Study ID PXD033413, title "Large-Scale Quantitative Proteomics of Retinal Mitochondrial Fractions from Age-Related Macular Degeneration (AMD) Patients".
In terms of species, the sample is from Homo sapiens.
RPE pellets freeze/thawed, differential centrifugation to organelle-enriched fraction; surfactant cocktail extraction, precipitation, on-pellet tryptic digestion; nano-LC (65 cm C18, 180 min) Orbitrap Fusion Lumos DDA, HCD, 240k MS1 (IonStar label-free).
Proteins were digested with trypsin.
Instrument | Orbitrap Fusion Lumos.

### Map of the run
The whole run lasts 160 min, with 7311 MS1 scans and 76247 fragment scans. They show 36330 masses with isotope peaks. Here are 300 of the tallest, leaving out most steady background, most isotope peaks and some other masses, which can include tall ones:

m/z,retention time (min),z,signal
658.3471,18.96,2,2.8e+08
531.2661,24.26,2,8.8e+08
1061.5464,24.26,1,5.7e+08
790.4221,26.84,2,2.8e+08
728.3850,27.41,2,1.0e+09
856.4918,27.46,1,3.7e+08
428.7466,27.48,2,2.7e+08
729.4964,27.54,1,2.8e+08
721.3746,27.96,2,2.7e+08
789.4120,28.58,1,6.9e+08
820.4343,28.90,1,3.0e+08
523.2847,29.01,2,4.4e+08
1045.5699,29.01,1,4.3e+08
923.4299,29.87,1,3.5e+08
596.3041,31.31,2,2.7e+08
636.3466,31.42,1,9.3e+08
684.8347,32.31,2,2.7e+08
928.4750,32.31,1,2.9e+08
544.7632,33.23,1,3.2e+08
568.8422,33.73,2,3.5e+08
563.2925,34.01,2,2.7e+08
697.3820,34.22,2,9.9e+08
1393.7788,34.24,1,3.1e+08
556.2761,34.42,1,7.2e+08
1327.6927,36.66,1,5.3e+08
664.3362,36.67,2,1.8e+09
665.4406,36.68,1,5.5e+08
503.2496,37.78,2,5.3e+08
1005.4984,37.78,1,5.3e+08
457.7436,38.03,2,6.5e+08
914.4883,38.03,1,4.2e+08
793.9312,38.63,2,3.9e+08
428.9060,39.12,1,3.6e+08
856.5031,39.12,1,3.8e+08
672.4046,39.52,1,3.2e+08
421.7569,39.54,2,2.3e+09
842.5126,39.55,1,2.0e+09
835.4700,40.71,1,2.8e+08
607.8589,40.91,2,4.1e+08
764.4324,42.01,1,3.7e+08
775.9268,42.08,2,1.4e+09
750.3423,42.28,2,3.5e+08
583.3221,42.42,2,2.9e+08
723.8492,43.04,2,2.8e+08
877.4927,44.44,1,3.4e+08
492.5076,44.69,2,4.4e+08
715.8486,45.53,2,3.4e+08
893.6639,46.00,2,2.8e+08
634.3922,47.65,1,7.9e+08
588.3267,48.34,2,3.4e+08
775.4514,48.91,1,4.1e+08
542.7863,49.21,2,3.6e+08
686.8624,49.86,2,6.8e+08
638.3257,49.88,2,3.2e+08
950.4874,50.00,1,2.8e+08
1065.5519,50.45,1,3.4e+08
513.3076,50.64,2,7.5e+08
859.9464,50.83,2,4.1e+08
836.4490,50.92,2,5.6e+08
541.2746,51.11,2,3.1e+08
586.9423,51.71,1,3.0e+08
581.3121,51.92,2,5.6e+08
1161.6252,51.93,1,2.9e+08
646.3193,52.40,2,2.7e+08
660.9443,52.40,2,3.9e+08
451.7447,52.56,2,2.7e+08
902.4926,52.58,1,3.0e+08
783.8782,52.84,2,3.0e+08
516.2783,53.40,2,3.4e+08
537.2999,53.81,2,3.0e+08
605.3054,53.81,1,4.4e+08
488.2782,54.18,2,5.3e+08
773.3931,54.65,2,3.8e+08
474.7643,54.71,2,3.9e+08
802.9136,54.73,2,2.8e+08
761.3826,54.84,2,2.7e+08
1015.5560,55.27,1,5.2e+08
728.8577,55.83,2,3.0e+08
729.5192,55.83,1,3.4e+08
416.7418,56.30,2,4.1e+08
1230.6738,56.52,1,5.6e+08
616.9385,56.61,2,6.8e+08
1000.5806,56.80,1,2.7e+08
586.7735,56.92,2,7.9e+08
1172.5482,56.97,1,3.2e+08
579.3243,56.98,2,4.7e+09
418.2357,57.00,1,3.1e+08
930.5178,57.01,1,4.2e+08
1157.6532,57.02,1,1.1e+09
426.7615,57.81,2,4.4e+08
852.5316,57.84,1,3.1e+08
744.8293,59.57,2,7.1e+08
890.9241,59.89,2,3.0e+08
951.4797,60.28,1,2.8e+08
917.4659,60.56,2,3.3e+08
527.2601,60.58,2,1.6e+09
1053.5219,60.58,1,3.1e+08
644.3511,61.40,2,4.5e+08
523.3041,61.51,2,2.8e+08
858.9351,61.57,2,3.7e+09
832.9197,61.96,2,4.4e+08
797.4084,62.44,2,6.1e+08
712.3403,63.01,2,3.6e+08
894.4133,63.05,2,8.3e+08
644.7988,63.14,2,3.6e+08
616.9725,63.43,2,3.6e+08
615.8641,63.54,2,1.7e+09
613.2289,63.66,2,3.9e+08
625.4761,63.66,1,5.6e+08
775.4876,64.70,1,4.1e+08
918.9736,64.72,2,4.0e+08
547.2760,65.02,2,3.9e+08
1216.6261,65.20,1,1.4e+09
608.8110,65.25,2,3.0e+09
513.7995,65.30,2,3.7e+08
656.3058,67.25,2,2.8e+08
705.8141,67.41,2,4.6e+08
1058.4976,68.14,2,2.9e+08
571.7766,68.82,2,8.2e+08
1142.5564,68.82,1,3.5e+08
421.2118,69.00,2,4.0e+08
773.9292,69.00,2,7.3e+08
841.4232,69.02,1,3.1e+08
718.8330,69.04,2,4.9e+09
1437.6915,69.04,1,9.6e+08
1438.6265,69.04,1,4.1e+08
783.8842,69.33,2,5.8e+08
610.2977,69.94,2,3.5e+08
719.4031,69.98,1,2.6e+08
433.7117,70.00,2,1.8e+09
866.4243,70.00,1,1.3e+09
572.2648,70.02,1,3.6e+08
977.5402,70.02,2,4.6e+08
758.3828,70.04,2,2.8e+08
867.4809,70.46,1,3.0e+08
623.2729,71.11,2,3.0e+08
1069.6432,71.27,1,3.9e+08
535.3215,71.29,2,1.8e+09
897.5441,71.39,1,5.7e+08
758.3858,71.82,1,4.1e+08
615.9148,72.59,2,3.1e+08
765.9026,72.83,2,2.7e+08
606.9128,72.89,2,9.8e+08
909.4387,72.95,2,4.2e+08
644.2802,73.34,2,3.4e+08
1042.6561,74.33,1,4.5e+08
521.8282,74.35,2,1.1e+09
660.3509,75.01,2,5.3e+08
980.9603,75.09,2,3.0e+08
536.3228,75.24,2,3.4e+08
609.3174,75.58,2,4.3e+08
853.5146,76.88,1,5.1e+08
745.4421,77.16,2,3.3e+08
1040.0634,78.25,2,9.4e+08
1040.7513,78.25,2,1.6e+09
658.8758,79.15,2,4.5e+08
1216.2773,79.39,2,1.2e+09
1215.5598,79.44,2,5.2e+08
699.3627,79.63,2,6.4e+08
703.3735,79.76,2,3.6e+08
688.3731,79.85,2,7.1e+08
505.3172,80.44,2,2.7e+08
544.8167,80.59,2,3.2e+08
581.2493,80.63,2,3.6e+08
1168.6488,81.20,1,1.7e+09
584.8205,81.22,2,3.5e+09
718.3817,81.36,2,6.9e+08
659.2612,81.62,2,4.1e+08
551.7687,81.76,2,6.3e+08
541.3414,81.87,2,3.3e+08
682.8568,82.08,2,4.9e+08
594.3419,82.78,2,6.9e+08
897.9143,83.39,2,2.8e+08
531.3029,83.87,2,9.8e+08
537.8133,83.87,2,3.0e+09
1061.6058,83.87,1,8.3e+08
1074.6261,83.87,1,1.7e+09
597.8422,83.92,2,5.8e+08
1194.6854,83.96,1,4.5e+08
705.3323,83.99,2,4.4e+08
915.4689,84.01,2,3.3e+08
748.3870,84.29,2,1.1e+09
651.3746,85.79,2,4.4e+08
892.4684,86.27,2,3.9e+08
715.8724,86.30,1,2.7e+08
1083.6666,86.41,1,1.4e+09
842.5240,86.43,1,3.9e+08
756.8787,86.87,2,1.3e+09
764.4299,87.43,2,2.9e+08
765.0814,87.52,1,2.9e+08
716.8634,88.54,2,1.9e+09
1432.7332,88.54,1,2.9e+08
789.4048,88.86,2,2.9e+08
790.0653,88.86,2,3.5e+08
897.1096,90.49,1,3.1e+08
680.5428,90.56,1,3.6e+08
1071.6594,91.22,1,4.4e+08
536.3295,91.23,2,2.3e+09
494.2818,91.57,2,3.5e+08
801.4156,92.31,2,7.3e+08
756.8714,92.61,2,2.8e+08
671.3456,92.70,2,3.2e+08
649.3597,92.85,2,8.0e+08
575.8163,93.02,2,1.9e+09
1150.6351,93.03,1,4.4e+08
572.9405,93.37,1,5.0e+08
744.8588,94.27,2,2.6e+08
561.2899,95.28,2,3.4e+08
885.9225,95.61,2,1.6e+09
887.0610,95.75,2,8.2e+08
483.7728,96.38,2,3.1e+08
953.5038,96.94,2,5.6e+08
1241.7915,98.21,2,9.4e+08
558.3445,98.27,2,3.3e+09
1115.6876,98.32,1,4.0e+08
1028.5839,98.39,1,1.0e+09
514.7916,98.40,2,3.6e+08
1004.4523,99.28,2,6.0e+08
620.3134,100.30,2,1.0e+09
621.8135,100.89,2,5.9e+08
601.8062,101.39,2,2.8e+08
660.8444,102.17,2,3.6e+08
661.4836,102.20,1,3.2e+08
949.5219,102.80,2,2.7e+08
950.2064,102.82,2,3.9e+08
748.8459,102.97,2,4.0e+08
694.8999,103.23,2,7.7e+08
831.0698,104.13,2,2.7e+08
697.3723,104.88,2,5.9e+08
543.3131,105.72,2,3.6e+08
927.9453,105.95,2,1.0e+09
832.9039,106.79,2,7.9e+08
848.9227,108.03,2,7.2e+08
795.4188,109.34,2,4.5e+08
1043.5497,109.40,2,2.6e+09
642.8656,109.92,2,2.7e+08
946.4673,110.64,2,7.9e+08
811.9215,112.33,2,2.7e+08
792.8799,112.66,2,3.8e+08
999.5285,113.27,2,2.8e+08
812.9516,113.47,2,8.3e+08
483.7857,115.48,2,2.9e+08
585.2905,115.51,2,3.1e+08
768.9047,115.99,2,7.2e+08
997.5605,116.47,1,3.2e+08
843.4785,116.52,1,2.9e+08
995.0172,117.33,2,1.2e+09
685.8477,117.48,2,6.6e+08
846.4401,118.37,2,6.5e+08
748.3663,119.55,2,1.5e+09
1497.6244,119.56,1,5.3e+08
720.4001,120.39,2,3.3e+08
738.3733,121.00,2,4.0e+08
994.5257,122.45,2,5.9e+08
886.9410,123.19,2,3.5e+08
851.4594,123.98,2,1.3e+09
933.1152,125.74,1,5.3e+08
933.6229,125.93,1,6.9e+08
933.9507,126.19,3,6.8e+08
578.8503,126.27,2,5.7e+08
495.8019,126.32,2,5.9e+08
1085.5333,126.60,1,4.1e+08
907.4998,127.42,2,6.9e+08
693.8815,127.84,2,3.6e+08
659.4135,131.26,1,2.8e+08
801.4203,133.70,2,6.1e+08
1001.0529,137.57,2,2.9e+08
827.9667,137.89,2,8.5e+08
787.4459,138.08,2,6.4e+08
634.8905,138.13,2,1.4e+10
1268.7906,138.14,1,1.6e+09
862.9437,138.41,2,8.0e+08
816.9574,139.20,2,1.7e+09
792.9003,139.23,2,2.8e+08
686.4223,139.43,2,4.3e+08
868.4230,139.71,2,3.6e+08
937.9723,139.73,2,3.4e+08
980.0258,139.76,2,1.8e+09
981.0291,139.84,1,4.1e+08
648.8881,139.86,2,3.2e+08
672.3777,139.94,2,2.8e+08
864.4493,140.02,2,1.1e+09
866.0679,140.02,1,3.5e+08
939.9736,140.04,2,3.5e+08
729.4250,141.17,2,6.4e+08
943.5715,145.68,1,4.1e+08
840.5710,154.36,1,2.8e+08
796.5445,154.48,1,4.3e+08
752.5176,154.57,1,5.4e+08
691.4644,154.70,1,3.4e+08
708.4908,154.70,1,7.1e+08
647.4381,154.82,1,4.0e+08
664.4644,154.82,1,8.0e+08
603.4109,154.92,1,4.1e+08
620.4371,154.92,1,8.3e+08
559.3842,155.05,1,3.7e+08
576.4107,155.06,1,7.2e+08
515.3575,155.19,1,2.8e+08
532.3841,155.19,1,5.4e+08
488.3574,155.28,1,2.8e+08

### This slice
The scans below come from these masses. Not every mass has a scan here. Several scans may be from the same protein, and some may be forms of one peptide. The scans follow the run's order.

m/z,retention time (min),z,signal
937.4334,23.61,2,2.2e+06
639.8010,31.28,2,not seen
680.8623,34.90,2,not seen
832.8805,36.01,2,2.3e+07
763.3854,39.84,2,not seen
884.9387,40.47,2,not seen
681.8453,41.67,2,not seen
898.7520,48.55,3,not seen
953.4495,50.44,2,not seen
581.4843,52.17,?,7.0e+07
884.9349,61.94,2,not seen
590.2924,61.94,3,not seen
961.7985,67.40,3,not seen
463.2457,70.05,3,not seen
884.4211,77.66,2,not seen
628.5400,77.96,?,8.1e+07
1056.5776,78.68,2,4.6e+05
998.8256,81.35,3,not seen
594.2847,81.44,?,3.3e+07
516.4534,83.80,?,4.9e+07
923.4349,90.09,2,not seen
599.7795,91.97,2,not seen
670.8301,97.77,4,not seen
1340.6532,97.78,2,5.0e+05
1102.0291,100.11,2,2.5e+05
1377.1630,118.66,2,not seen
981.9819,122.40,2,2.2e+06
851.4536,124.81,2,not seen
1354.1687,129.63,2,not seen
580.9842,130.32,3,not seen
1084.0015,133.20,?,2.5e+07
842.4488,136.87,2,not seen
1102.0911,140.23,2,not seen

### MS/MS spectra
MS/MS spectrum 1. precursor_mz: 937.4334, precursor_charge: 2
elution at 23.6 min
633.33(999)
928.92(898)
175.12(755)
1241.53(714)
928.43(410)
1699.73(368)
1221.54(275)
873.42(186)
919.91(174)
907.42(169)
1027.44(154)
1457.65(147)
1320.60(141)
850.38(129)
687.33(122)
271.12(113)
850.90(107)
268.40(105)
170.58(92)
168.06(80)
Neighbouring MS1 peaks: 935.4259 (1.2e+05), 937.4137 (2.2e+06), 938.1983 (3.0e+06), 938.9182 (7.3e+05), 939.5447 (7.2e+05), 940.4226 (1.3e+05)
Best candidate: MREHVMNEVDTNKDR (confidence 90%)
From: Nucleobindin-2 (NUCB2, P80303)
Fragment matches: y1 175.12, y5 633.33, y10 1221.54, y11 1320.60, y12 1457.65, b8 1027.44, b10 1241.53, b14 1699.73, b14++ 850.38, b2-NH3 271.12, precursor-H2O++ 928.43, precursor-NH3++ 928.92

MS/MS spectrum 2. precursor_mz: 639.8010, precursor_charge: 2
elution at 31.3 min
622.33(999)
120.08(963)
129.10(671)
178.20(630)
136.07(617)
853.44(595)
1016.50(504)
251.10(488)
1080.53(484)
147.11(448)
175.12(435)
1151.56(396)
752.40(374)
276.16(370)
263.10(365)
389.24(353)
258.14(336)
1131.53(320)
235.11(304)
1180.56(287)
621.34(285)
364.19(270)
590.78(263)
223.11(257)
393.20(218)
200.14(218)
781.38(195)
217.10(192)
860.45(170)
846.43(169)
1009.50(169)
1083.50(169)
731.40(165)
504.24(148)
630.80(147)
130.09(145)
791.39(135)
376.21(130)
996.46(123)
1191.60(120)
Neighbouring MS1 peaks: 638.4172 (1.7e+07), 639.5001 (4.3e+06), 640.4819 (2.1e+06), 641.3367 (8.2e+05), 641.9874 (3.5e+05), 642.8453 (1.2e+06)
Best candidate: FDYTNSEFKK (confidence 99%)
From: Cytochrome P450 2U1 (CYP2U1, Q7Z449)
Fragment matches: y1 147.11, y6 752.40, y7 853.44, y8 1016.50, y9 1131.53, b2 263.10, y1-H2O 129.10, y1-NH3 130.09, a2 235.11, precursor-H2O++ 630.80, imm(F) 120.08, imm(Y) 136.07

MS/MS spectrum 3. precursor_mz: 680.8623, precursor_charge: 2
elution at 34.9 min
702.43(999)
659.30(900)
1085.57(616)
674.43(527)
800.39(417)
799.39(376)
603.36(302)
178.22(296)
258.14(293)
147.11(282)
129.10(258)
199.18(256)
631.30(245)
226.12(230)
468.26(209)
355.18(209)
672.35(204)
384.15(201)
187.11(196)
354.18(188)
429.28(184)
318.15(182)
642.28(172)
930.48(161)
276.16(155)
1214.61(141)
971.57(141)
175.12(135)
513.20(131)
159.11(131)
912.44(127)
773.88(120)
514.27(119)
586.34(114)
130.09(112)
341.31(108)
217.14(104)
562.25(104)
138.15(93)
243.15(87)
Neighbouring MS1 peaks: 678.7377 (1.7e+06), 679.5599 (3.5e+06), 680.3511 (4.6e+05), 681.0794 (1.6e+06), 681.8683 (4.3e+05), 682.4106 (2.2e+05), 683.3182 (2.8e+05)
Best candidate: RAVLYVPGNDEK (confidence 90%)
From: Citramalyl-CoA lyase, mitochondrial (CLYBL, Q8N0X4)
Fragment matches: y1 147.11, y2 276.16, y6 659.30, b5 603.36, b6 702.43, b10 1085.57, b11 1214.61, y1-H2O 129.10, y1-NH3 130.09, y2-H2O 258.14, y6-NH3 642.28, a6 674.43, precursor-NH3++ 672.35, PGND internal 384.15, PGNDE internal 513.20

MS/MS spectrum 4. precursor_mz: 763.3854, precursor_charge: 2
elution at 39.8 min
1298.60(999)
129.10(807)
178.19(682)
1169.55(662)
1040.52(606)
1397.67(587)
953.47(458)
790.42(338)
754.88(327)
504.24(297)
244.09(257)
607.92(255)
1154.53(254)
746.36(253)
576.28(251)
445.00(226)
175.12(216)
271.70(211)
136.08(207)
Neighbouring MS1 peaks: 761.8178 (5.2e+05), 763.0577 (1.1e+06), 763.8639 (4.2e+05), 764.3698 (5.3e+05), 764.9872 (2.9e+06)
Best candidate: KVEESYTILC(cam)QR (confidence 99%)
From: Rho guanine nucleotide exchange factor 12 (ARHGEF12, Q9NZN5)
Fragment matches: y1 175.12, y6 790.42, y7 953.47, y8 1040.52, y9 1169.55, y10 1298.60, y11 1397.67, y9-H2O++ 576.28, precursor-NH3++ 754.88, imm(Y) 136.08

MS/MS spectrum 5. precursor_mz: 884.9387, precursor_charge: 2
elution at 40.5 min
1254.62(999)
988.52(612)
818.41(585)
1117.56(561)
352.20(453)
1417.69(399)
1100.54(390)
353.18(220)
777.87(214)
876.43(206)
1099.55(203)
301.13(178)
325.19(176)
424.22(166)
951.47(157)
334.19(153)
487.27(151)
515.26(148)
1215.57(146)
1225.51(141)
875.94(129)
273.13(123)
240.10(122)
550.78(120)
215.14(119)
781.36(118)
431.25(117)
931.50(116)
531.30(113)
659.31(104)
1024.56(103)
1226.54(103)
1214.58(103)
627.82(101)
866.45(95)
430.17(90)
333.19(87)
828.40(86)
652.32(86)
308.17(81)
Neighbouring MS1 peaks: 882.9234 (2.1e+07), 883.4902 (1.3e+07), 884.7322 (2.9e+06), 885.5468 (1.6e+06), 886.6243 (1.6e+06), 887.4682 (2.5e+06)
Best candidate: LTHYHEGLPTTWGTR (confidence 99%)
From: Multifunctional procollagen lysine hydroxylase and glycosyltransferase LH3 (PLOD3, O60568)
Fragment matches: y3 333.19, y7 818.41, y8 931.50, y9 988.52, y10 1117.56, y11 1254.62, y11++ 627.82, y12 1417.69, y13++ 777.87, y14++ 828.40, b2 215.14, b3 352.20, b4 515.26, b5 652.32, b6 781.36, b8 951.47, y10-H2O 1099.55, y10-NH3 1100.54, b3-H2O 334.19, a4 487.27, precursor-H2O++ 875.94, precursor-NH3++ 876.43, HY-CO internal 273.13, HY internal 301.13, YHE internal 430.17

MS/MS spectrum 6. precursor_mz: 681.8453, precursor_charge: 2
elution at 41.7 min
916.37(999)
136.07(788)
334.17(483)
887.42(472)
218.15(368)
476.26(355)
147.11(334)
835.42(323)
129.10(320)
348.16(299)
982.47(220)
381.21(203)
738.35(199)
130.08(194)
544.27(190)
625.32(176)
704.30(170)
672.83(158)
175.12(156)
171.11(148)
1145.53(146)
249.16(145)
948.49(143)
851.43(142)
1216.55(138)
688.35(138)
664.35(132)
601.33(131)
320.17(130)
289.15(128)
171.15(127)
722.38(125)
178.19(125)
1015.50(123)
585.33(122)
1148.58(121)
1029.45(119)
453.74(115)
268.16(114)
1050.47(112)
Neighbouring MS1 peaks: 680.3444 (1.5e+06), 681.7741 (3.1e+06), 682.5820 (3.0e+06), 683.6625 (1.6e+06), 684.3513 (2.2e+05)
Best candidate: LD(-h2o)HKFDLMYAK (confidence 85%)
From: Tubulin alpha-1A chain (TUBA1A, Q71U36) (or a close relative)
Fragment matches: y1 147.11, y2 218.15, y3 381.21, y7 887.42, b3 348.16, b4 476.26, b6 738.35, b7 851.43, b8 982.47, b9 1145.53, y1-H2O 129.10, y1-NH3 130.08, a3 320.17, precursor-H2O++ 672.83, imm(Y) 136.07

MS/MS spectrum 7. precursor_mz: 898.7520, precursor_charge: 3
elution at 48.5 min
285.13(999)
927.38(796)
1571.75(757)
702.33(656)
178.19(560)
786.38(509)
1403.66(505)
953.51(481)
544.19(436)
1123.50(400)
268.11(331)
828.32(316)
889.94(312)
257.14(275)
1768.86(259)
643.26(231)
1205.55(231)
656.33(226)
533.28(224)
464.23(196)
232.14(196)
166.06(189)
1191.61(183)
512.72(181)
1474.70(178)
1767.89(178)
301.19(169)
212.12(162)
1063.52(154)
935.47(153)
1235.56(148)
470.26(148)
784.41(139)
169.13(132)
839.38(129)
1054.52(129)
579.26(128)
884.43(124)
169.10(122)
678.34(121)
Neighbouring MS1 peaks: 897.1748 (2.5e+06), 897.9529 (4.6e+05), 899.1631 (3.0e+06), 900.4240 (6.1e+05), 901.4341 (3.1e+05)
Best candidate: FHPDTDDVPVPAPAGDQKEVDTSEK (confidence 99%)
From: Nucleobindin-1 (NUCB1, Q02818)
Fragment matches: y4 464.23, y5 579.26, y6 678.34, y8 935.47, y9 1063.52, y11 1235.56, y13 1403.66, y13++ 702.33, y14 1474.70, y15 1571.75, y15++ 786.38, y17 1767.89, y17++ 884.43, y23++ 1205.55, b2 285.13, b7 828.32, b8 927.38, b9++ 512.72, b10 1123.50, a2 257.14, PA internal 169.10, PDTDD internal 544.19, PDTDDV internal 643.26

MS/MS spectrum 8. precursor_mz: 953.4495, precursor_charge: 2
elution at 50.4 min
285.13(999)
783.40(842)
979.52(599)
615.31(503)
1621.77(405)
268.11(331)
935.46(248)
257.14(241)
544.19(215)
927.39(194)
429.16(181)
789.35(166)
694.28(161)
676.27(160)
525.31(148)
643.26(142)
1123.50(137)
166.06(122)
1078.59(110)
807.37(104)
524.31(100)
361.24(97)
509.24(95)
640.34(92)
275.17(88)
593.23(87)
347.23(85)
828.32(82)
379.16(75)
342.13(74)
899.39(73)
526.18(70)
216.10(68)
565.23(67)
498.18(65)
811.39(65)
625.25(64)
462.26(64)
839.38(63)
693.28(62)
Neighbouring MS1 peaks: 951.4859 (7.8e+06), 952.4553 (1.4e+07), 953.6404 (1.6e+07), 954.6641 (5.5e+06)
Compared with scan 7, this peptide measures about 788.35 Da lighter. Recurring here: that scan's b2, b7, b8 and b10. Moved by the same mass, divided by the ion's charge: that scan's y9 to 275.17 (y2 here), y13 to 615.31 (y6 here), y15 to 783.40 (y8 here), y17 to 979.52 (y10 here), y23++ to 811.39 (y16++ here).
Best candidate: FHPDTDDVPVPAPAGDQK (confidence 90%)
From: Nucleobindin-1 (NUCB1, Q02818)
Fragment matches: y2 275.17, y6 615.31, y8 783.40, y10 979.52, y11 1078.59, y16 1621.77, y16++ 811.39, b2 285.13, b7 828.32, b8 927.39, b10 1123.50, b16-H2O++ 807.37, a2 257.14, a8 899.39, PDTD internal 429.16, PAPAGD internal 509.24, PDTDD internal 544.19, PDTDDV internal 643.26

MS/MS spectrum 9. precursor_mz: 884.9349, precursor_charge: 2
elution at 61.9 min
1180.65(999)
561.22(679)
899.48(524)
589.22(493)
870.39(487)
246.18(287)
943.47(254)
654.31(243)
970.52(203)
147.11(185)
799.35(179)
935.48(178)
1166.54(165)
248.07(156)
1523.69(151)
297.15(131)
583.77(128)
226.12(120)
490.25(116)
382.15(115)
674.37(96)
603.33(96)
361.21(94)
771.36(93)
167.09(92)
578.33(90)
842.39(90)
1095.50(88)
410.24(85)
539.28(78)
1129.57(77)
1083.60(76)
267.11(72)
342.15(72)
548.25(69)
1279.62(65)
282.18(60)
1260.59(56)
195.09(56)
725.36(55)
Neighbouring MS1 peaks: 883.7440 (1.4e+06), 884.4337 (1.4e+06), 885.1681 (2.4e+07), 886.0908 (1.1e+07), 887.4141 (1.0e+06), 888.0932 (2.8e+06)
Best candidate: SC(cam)FGHPLAPQALEDVK (confidence 99%)
From: Mitochondrial Rho GTPase 2 (RHOT2, Q8IXI1)
Fragment matches: y1 147.11, y2 246.18, y3 361.21, y4 490.25, y5 603.33, y6 674.37, y8 899.48, y9 970.52, y10 1083.60, y11 1180.65, b2 248.07, b5 589.22, b7 799.35, b8 870.39, b10 1095.50, b10++ 548.25, b11 1166.54, b11++ 583.77, b12 1279.62, b14 1523.69, a5 561.22, a7 771.36, a8 842.39, GH-CO internal 167.09, GH internal 195.09, PQ internal 226.12, PLA internal 282.18, APQ internal 297.15, FGH internal 342.15, LAPQ internal 410.24, PQALE internal 539.28, PLAPQA internal 578.33, PQALED internal 654.31

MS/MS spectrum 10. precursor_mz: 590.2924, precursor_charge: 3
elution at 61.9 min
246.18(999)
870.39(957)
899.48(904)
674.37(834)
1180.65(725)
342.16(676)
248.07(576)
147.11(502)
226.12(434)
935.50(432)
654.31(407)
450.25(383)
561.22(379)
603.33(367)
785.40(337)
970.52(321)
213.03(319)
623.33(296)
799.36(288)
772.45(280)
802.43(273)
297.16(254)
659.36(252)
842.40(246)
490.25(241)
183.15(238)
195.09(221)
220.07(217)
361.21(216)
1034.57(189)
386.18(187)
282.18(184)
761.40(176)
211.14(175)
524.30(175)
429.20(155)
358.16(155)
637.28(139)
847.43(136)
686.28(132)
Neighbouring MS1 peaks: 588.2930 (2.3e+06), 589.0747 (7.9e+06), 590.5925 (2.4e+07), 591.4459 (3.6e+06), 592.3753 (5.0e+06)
The same neutral mass as scan 9, in a different charge state and at about the same time. Recurring here: that scan's y2, y3, y4, y5, y6, y8, y9 and y11.
Best candidate: SC(cam)FGHPLAPQALEDVK (confidence 99%)
From: Mitochondrial Rho GTPase 2 (RHOT2, Q8IXI1)
Fragment matches: y1 147.11, y2 246.18, y3 361.21, y4 490.25, y5 603.33, y6 674.37, y7 802.43, y8 899.48, y8++ 450.25, y9 970.52, y11 1180.65, y12++ 659.36, y14++ 761.40, b2 248.07, b6 686.28, b7 799.36, b8 870.39, y7-NH3 785.40, a2 220.07, a8 842.40, PL-CO internal 183.15, GH internal 195.09, PL internal 211.14, PQ internal 226.12, PLA internal 282.18, APQ internal 297.16, FGH internal 342.16, LED internal 358.16, ALED internal 429.20, PQALED internal 654.31

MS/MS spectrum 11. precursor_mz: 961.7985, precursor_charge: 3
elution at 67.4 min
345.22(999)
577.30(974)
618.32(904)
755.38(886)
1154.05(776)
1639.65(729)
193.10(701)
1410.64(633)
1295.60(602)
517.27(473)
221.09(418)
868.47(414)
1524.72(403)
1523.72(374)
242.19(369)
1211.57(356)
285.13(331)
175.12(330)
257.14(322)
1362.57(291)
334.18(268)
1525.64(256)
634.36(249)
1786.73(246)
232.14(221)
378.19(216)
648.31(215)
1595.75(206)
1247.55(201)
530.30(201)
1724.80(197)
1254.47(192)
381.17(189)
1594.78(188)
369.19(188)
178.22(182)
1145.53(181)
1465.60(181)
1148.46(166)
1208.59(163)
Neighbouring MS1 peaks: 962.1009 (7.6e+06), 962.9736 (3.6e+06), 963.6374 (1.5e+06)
Best candidate: none found

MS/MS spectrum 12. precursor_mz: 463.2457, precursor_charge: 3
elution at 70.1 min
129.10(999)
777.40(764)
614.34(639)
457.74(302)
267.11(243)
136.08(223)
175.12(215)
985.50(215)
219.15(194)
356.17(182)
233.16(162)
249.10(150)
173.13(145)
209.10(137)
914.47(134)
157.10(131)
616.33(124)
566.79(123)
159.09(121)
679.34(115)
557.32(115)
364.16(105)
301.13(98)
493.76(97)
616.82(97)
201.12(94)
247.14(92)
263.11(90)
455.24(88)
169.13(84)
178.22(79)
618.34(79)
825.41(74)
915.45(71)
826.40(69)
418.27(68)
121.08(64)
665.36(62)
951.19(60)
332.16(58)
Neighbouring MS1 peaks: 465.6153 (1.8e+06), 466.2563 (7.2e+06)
Best candidate: GVVFAHYGPVWR (confidence 99%)
From: Cytochrome P450 2U1 (CYP2U1, Q7Z449)
Fragment matches: y1 175.12, y4 557.32, y5 614.34, y6 777.40, y7 914.47, y7++ 457.74, y8 985.50, y9++ 566.79, y10++ 616.33, b2 157.10, a2 129.10, AH internal 209.10, VF-CO internal 219.15, VF internal 247.14, HY internal 301.13, FAH internal 356.17, VFAH internal 455.24, imm(Y) 136.08, imm(W) 159.09

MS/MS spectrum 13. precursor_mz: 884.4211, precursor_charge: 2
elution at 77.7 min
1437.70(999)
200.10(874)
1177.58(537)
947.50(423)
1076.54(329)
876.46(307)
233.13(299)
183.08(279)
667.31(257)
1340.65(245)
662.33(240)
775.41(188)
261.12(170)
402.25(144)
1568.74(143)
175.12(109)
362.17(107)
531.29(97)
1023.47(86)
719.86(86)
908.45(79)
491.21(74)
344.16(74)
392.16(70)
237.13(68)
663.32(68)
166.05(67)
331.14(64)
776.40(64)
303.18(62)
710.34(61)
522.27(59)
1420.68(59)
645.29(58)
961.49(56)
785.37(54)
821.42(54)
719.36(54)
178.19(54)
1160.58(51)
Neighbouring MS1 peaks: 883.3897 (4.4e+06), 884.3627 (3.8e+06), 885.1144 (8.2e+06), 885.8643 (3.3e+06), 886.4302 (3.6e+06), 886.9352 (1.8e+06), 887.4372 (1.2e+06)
Best candidate: AQMPYTEATIMEVQR (confidence 99%)
From: Cytochrome P450 2U1 (CYP2U1, Q7Z449)
Fragment matches: y1 175.12, y2 303.18, y3 402.25, y4 531.29, y5 662.33, y6 775.41, y7 876.46, y8 947.50, y9 1076.54, y10 1177.58, y11 1340.65, y12 1437.70, y12++ 719.36, y13 1568.74, b2 200.10, b3 331.14, y12-NH3 1420.68, y12-H2O++ 710.34, b2-NH3 183.08, PY-CO internal 233.13, PY internal 261.12, PYT-H2O internal 344.16, PYT internal 362.17, MPY internal 392.16, PYTE internal 491.21, y12++ isotope 719.86

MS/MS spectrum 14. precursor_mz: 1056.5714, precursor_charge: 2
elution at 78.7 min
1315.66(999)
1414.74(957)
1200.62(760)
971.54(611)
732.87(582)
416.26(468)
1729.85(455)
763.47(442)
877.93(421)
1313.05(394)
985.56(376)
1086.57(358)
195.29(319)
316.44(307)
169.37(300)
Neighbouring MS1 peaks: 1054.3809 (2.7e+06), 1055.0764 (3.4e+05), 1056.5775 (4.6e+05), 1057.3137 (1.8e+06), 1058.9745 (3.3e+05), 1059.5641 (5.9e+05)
Best candidate: LIRSN(deam)LVDNTNQVEVLQR (confidence 80%)
From: ATP-dependent RNA helicase DDX19A (DDX19A, Q9NUU7) (or a close relative), if the peptide is right
Fragment matches: y3 416.26, y8 985.56, y9 1086.57, y10 1200.62, y11 1315.66, y12 1414.74, y15 1729.85

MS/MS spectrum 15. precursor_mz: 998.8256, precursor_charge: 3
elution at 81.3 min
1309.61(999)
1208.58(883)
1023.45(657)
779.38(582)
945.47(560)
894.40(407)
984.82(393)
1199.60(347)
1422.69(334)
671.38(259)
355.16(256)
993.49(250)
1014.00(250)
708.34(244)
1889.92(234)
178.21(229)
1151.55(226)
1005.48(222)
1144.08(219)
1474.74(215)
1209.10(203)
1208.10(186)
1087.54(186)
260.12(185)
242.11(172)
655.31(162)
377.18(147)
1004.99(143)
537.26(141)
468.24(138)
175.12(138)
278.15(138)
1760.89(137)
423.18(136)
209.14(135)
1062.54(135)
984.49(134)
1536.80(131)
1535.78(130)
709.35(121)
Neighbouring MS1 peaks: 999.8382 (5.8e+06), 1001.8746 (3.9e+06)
Best candidate: TGTYR(cit)QLFHPEQLITGKEDAANNYAR (confidence 99%)
From: Tubulin alpha-1A chain (TUBA1A, Q71U36) (or a close relative)
Fragment matches: y1 175.12, y7 779.38, y8 894.40, y9 1023.45, y10 1151.55, y11 1208.58, y12 1309.61, y12++ 655.31, y13 1422.69, y14 1535.78, y17 1889.92, y17++ 945.47, y18++ 1014.00, y19++ 1087.54, y21++ 1208.10, b3 260.12, b4 423.18, b6 708.34, b20++ 1144.08, y18-H2O++ 1004.99, y18-NH3++ 1005.48, y21-NH3++ 1199.60, b3-H2O 242.11, PEQ internal 355.16, PEQL internal 468.24

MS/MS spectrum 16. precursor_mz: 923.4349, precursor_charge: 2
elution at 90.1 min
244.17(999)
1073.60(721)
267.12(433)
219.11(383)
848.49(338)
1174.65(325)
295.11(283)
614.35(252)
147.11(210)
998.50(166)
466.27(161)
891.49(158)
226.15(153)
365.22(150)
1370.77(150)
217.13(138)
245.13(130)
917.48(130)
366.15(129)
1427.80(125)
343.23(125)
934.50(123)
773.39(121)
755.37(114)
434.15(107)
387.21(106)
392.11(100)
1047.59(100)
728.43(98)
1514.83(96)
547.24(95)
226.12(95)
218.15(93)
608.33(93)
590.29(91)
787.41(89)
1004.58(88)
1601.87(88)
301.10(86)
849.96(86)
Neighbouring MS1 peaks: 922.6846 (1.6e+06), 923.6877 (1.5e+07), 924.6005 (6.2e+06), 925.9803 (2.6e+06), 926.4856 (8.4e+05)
Best candidate: YMAC(cam)C(cam)LLYR(cit)GDVVPK (confidence 90%)
From: Tubulin alpha-1A chain (TUBA1A, Q71U36) (or a close relative)
Fragment matches: y1 147.11, y2 244.17, y3 343.23, y6 614.35, y8 934.50, y9 1047.59, b2 295.11, b3 366.15, y2-H2O 226.15, y8-NH3 917.48, a2 267.12, C(cam)LL internal 387.21, AC(cam)C(cam) internal 392.11, C(cam)C(cam)L internal 434.15, C(cam)C(cam)LL internal 547.24

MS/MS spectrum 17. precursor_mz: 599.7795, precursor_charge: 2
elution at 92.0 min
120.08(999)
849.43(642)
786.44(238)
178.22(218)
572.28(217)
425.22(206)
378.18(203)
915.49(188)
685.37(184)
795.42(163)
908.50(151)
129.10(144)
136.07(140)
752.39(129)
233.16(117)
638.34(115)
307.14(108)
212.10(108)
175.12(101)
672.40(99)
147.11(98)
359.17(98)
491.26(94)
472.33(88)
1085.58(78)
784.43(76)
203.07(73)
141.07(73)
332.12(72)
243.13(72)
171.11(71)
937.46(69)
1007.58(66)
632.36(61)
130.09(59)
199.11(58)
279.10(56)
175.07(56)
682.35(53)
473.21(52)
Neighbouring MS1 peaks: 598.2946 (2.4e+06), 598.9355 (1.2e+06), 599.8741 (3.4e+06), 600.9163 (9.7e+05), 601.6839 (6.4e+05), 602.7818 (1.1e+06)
Best candidate: DSFPNFLAC(cam)K (confidence 99%)
From: NADH dehydrogenase [ubiquinone] 1 beta subcomplex subunit 7 (NDUFB7, P17568)
Fragment matches: y1 147.11, y2 307.14, y3 378.18, y4 491.26, y5 638.34, y7 849.43, y7++ 425.22, b2 203.07, y1-H2O 129.10, y1-NH3 130.09, b3-H2O 332.12, a2 175.07, PN internal 212.10, FPN internal 359.17, imm(F) 120.08

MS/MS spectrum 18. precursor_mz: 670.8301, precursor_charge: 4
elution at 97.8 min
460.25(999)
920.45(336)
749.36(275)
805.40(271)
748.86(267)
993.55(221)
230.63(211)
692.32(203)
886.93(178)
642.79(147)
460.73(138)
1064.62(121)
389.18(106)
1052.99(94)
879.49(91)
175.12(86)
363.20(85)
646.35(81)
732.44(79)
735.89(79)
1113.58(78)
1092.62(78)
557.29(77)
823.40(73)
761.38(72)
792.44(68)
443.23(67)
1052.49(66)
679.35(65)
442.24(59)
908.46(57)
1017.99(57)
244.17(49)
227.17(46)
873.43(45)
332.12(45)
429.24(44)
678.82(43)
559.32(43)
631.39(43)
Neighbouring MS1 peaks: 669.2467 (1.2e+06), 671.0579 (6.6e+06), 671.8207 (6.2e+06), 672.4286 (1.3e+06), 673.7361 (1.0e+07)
Best candidate: YVSHFETEGPHVLLYFDSVPTSR (confidence 99%)
From: Complement C4-B (C4B, P0C0L5) (or a close relative)
Fragment matches: y1 175.12, y3 363.20, y4 460.25, y4++ 230.63, y5 559.32, y6 646.35, y7 761.38, b11++ 642.79, b12++ 692.32, b13++ 748.86, b14++ 805.40, b15++ 886.93, b17++ 1017.99, y4-H2O 442.24, y4-NH3 443.23, b18-H2O++ 1052.49, LL internal 227.17, b13++ isotope 749.36, b18-H2O++ isotope 1052.99

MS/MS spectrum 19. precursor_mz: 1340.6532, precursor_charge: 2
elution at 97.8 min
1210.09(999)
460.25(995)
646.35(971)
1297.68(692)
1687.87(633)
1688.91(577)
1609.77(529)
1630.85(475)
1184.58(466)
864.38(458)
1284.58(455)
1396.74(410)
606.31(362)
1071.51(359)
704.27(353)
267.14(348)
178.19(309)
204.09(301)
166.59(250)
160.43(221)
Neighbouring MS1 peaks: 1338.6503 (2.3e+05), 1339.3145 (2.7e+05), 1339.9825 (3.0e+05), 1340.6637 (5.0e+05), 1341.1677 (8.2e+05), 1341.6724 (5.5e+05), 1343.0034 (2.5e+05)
Best candidate: YVSHFETEGPHVLLYFDSVPTSR (confidence 90%)
From: Complement C4-B (C4B, P0C0L5) (or a close relative)
Fragment matches: y4 460.25, y6 646.35, y9 1071.51, y10 1184.58, y11 1297.68, y12 1396.74, y14 1630.85, y15 1687.87, b7 864.38, b11 1284.58, b14 1609.77, b21++ 1210.09

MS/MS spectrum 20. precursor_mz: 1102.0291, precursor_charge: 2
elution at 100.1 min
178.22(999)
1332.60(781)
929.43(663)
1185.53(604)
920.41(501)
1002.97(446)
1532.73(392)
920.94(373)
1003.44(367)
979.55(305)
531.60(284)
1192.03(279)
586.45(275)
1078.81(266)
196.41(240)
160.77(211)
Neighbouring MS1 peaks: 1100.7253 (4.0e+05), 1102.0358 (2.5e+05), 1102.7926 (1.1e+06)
Best candidate: VVFPNNSIFHQDWEEVSR (confidence 90%)
From: Phospholipid-transporting ATPase VB (ATP10B, O94823)
Fragment matches: y7 920.41, y9 1185.53, y10 1332.60, y12 1532.73, y15++ 929.43, y16++ 1002.97

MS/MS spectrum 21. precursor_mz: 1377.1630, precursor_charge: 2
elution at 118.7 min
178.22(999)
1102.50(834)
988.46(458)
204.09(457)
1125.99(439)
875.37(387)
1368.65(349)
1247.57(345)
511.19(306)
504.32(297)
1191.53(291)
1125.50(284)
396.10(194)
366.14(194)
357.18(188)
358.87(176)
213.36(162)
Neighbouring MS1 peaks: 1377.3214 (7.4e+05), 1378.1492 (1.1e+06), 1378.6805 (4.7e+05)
Best candidate: (pyro)-QFDHLNHLNPDKFESTDLDMLIK (confidence 90%)
From: Nucleobindin-2 (NUCB2, P80303)
Fragment matches: y4 504.32, b4 511.19, b7 875.37, b8 988.46, b9 1102.50, b19++ 1125.50, b21++ 1247.57, precursor-NH3++ 1368.65, b19++ isotope 1125.99

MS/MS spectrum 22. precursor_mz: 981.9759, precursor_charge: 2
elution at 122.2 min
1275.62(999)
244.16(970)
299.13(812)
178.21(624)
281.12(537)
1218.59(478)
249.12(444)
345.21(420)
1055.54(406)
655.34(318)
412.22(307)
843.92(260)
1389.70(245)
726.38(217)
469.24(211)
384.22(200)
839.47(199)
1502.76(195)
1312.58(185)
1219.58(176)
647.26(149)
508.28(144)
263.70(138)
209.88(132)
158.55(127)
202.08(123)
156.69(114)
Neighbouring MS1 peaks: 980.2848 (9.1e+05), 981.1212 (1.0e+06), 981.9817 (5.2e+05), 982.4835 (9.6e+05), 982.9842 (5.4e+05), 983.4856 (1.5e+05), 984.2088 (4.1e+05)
Best candidate: EFPSNLGYSELAFYTPK (confidence 99%)
From: Vacuolar protein sorting-associated protein 18 homolog (VPS18, Q9P253)
Fragment matches: y2 244.16, y3 345.21, y4 508.28, y5 655.34, y6 726.38, y7 839.47, y9 1055.54, y10 1218.59, y11 1275.62, y13 1502.76, y15++ 843.92, a2 249.12, SN internal 202.08, PSN-H2O internal 281.12, PSN internal 299.13, PSNL internal 412.22

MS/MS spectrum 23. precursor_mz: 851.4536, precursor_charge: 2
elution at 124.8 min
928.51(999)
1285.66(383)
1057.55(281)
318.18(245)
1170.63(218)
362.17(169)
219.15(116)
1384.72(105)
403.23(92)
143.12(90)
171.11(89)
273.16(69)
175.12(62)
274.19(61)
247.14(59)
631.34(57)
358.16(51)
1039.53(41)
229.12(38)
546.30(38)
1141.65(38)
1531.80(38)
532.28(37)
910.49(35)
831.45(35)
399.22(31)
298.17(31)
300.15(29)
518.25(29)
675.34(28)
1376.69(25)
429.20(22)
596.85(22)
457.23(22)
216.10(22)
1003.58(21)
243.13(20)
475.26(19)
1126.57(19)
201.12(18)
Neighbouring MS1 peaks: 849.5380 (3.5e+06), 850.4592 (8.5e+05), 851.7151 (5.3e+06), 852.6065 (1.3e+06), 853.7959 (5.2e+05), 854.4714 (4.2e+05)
Best candidate: AVFVDLEPTVIDEVR (confidence 99%)
From: Tubulin alpha-1A chain (TUBA1A, Q71U36) (or a close relative)
Fragment matches: y1 175.12, y2 274.19, y3 403.23, y4 518.25, y5 631.34, y7 831.45, y8 928.51, y9 1057.55, y10 1170.63, y11 1285.66, y12 1384.72, y13 1531.80, b2 171.11, b3 318.18, b5 532.28, y8-H2O 910.49, y9-H2O 1039.53, a2 143.12, TV internal 201.12, VF-CO internal 219.15, DL internal 229.12, LE internal 243.13, VF internal 247.14, PTV internal 298.17, DLE internal 358.16, FVD internal 362.17

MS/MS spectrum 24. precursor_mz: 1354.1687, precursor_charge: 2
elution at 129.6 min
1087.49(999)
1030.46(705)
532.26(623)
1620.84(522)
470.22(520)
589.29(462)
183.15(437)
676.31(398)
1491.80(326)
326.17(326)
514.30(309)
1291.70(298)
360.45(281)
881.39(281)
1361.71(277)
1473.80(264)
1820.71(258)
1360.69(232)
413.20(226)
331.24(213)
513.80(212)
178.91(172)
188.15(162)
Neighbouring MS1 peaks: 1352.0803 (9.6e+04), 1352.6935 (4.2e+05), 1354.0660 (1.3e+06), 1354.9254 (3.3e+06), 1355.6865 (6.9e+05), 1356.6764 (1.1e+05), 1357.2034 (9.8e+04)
Best candidate: FLKPLIDTEFSSIEGPGAESGPIDST (confidence 90%)
From: Cyclic nucleotide-gated channel alpha-1 (CNGA1, P29973)
Fragment matches: y5 532.26, y6 589.29, y7 676.31, y11 1030.46, y12 1087.49, b13 1491.80, b14 1620.84, b12-NH3 1361.71, b13-H2O 1473.80, PID internal 326.17

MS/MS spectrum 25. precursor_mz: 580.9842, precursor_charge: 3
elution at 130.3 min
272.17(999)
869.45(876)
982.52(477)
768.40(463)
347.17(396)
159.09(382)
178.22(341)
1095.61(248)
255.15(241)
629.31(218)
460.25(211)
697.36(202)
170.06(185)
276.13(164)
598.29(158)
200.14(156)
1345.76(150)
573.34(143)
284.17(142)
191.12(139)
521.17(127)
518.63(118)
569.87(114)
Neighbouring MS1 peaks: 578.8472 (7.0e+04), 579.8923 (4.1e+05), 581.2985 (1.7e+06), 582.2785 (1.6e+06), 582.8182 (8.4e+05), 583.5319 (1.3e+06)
Best candidate: WIAFQILTAVDQAHK (confidence 99%)
From: Phosphoinositide 3-kinase regulatory subunit 4 (PIK3R4, Q99570)
Fragment matches: y2 284.17, y5 598.29, y6 697.36, y7 768.40, y8 869.45, y9 982.52, y10 1095.61, b5-NH3 629.31, a2 272.17, FQ internal 276.13, AFQ internal 347.17, IAFQ internal 460.25, imm(W) 159.09

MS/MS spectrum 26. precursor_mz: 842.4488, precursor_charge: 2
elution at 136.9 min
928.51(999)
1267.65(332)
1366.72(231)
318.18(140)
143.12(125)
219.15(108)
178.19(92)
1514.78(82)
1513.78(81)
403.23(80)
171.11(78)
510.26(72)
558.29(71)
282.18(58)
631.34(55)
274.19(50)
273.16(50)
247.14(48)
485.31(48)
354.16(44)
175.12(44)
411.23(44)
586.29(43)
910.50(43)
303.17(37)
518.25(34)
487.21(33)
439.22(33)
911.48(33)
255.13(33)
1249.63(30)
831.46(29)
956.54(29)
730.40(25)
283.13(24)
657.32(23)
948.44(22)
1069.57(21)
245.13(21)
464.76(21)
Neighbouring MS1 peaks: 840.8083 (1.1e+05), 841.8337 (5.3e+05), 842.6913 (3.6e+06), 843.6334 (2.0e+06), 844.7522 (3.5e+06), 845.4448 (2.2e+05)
Against scan 23, this peptide measures about 18.01 Da lighter. Recurring here: scan 23's b3, y1, y2, y3, y4, y5, y7 and y8. Moved by the same mass: scan 23's y11 to 1267.65, y12 to 1366.72, y13 to 1513.78.
Best candidate: AVFVD(-h2o)LEPTVIDEVR (confidence 80%); or AVFVDLE(-h2o)PTVIDEVR (confidence 5%)
The peaks do not settle the modification site.
From: Tubulin alpha-1A chain (TUBA1A, Q71U36) (or a close relative)
Fragment matches (best match): y1 175.12, y2 274.19, y3 403.23, y4 518.25, y5 631.34, y6 730.40, y7 831.46, y8 928.51, y8++ 464.76, y11 1267.65, y12 1366.72, y13 1513.78, b2 171.11, b3 318.18, y8-H2O 910.50, y8-NH3 911.48, y11-H2O 1249.63, a2 143.12, VF-CO internal 219.15, VF internal 247.14, VD(-h2o)LE internal 439.22, y13 isotope 1514.78

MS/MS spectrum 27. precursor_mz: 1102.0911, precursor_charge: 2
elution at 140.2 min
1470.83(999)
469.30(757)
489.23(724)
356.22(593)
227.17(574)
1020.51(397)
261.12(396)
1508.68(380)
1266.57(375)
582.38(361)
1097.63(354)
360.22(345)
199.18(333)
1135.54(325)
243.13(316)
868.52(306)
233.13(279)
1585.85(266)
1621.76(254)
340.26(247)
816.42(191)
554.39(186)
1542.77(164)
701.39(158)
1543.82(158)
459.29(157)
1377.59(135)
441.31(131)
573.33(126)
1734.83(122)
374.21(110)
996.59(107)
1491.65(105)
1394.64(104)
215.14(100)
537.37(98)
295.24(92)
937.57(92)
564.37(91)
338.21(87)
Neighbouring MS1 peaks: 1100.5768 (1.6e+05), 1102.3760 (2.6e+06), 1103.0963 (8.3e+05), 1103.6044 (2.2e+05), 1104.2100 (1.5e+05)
Best candidate: LMPYLDPYITQPIIQIER (confidence 90%)
From: Phosphoinositide 3-kinase regulatory subunit 4 (PIK3R4, Q99570)
Fragment matches: y7 868.52, y8 996.59, y9 1097.63, y12 1470.83, y13 1585.85

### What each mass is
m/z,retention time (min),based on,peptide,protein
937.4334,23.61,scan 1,MREHVMNEVDTNKDR,NUCB2
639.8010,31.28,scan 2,FDYTNSEFKK,CYP2U1
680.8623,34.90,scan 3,RAVLYVPGNDEK,CLYBL
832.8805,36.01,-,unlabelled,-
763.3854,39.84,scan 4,KVEESYTILC(cam)QR,ARHGEF12
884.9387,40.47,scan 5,LTHYHEGLPTTWGTR,PLOD3
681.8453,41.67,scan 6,LD(-h2o)HKFDLMYAK,TUBA1A (or a close relative)
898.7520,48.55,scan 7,FHPDTDDVPVPAPAGDQKEVDTSEK,NUCB1
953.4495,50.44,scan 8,FHPDTDDVPVPAPAGDQK,NUCB1
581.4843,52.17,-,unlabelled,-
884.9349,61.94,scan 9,SC(cam)FGHPLAPQALEDVK,RHOT2
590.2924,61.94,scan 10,SC(cam)FGHPLAPQALEDVK,RHOT2
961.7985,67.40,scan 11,unlabelled,-
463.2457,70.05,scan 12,GVVFAHYGPVWR,CYP2U1
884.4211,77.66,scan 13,AQMPYTEATIMEVQR,CYP2U1
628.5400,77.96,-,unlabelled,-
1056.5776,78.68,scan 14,LIRSN(deam)LVDNTNQVEVLQR (uncertain),"DDX19A (or a close relative), if the peptide is right"
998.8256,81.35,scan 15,TGTYR(cit)QLFHPEQLITGKEDAANNYAR,TUBA1A (or a close relative)
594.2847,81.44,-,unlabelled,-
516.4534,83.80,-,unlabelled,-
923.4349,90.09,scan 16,YMAC(cam)C(cam)LLYR(cit)GDVVPK,TUBA1A (or a close relative)
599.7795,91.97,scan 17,DSFPNFLAC(cam)K,NDUFB7
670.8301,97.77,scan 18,YVSHFETEGPHVLLYFDSVPTSR,C4B (or a close relative)
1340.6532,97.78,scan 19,YVSHFETEGPHVLLYFDSVPTSR,C4B (or a close relative)
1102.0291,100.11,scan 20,VVFPNNSIFHQDWEEVSR,ATP10B
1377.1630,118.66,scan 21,(pyro)-QFDHLNHLNPDKFESTDLDMLIK,NUCB2
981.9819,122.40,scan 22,EFPSNLGYSELAFYTPK,VPS18
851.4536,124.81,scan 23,AVFVDLEPTVIDEVR,TUBA1A (or a close relative)
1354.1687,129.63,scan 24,FLKPLIDTEFSSIEGPGAESGPIDST,CNGA1
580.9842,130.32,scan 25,WIAFQILTAVDQAHK,PIK3R4
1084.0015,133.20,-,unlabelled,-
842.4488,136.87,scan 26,AVFVD(-h2o)LEPTVIDEVR (site uncertain),TUBA1A (or a close relative)
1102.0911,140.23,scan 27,LMPYLDPYITQPIIQIER,PIK3R4

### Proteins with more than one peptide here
- Scans 1 and 21: 2 peptides of Nucleobindin-2 (NUCB2, P80303). These scans cover residues 138-160 and 297-311 of its 420 residues.
- Scans 2, 12 and 13: 3 peptides of Cytochrome P450 2U1 (CYP2U1, Q7Z449). These scans cover residues 164-175, 241-250 and 398-412 of its 544 residues.
- Scans 6, 15, 16, 23 and 26: 4 peptides of Tubulin alpha-1A chain (TUBA1A, Q71U36). These scans cover residues 65-105, 312-326 and 391-401 of its 451 residues. Each could also come from a close relative.
- Scans 7 and 8: 2 peptides of Nucleobindin-1 (NUCB1, Q02818). These scans cover residues 422-446 of its 461 residues.
- Scans 25 and 27: 2 peptides of Phosphoinositide 3-kinase regulatory subunit 4 (PIK3R4, Q99570). These scans cover residues 127-141 and 695-712 of its 1358 residues.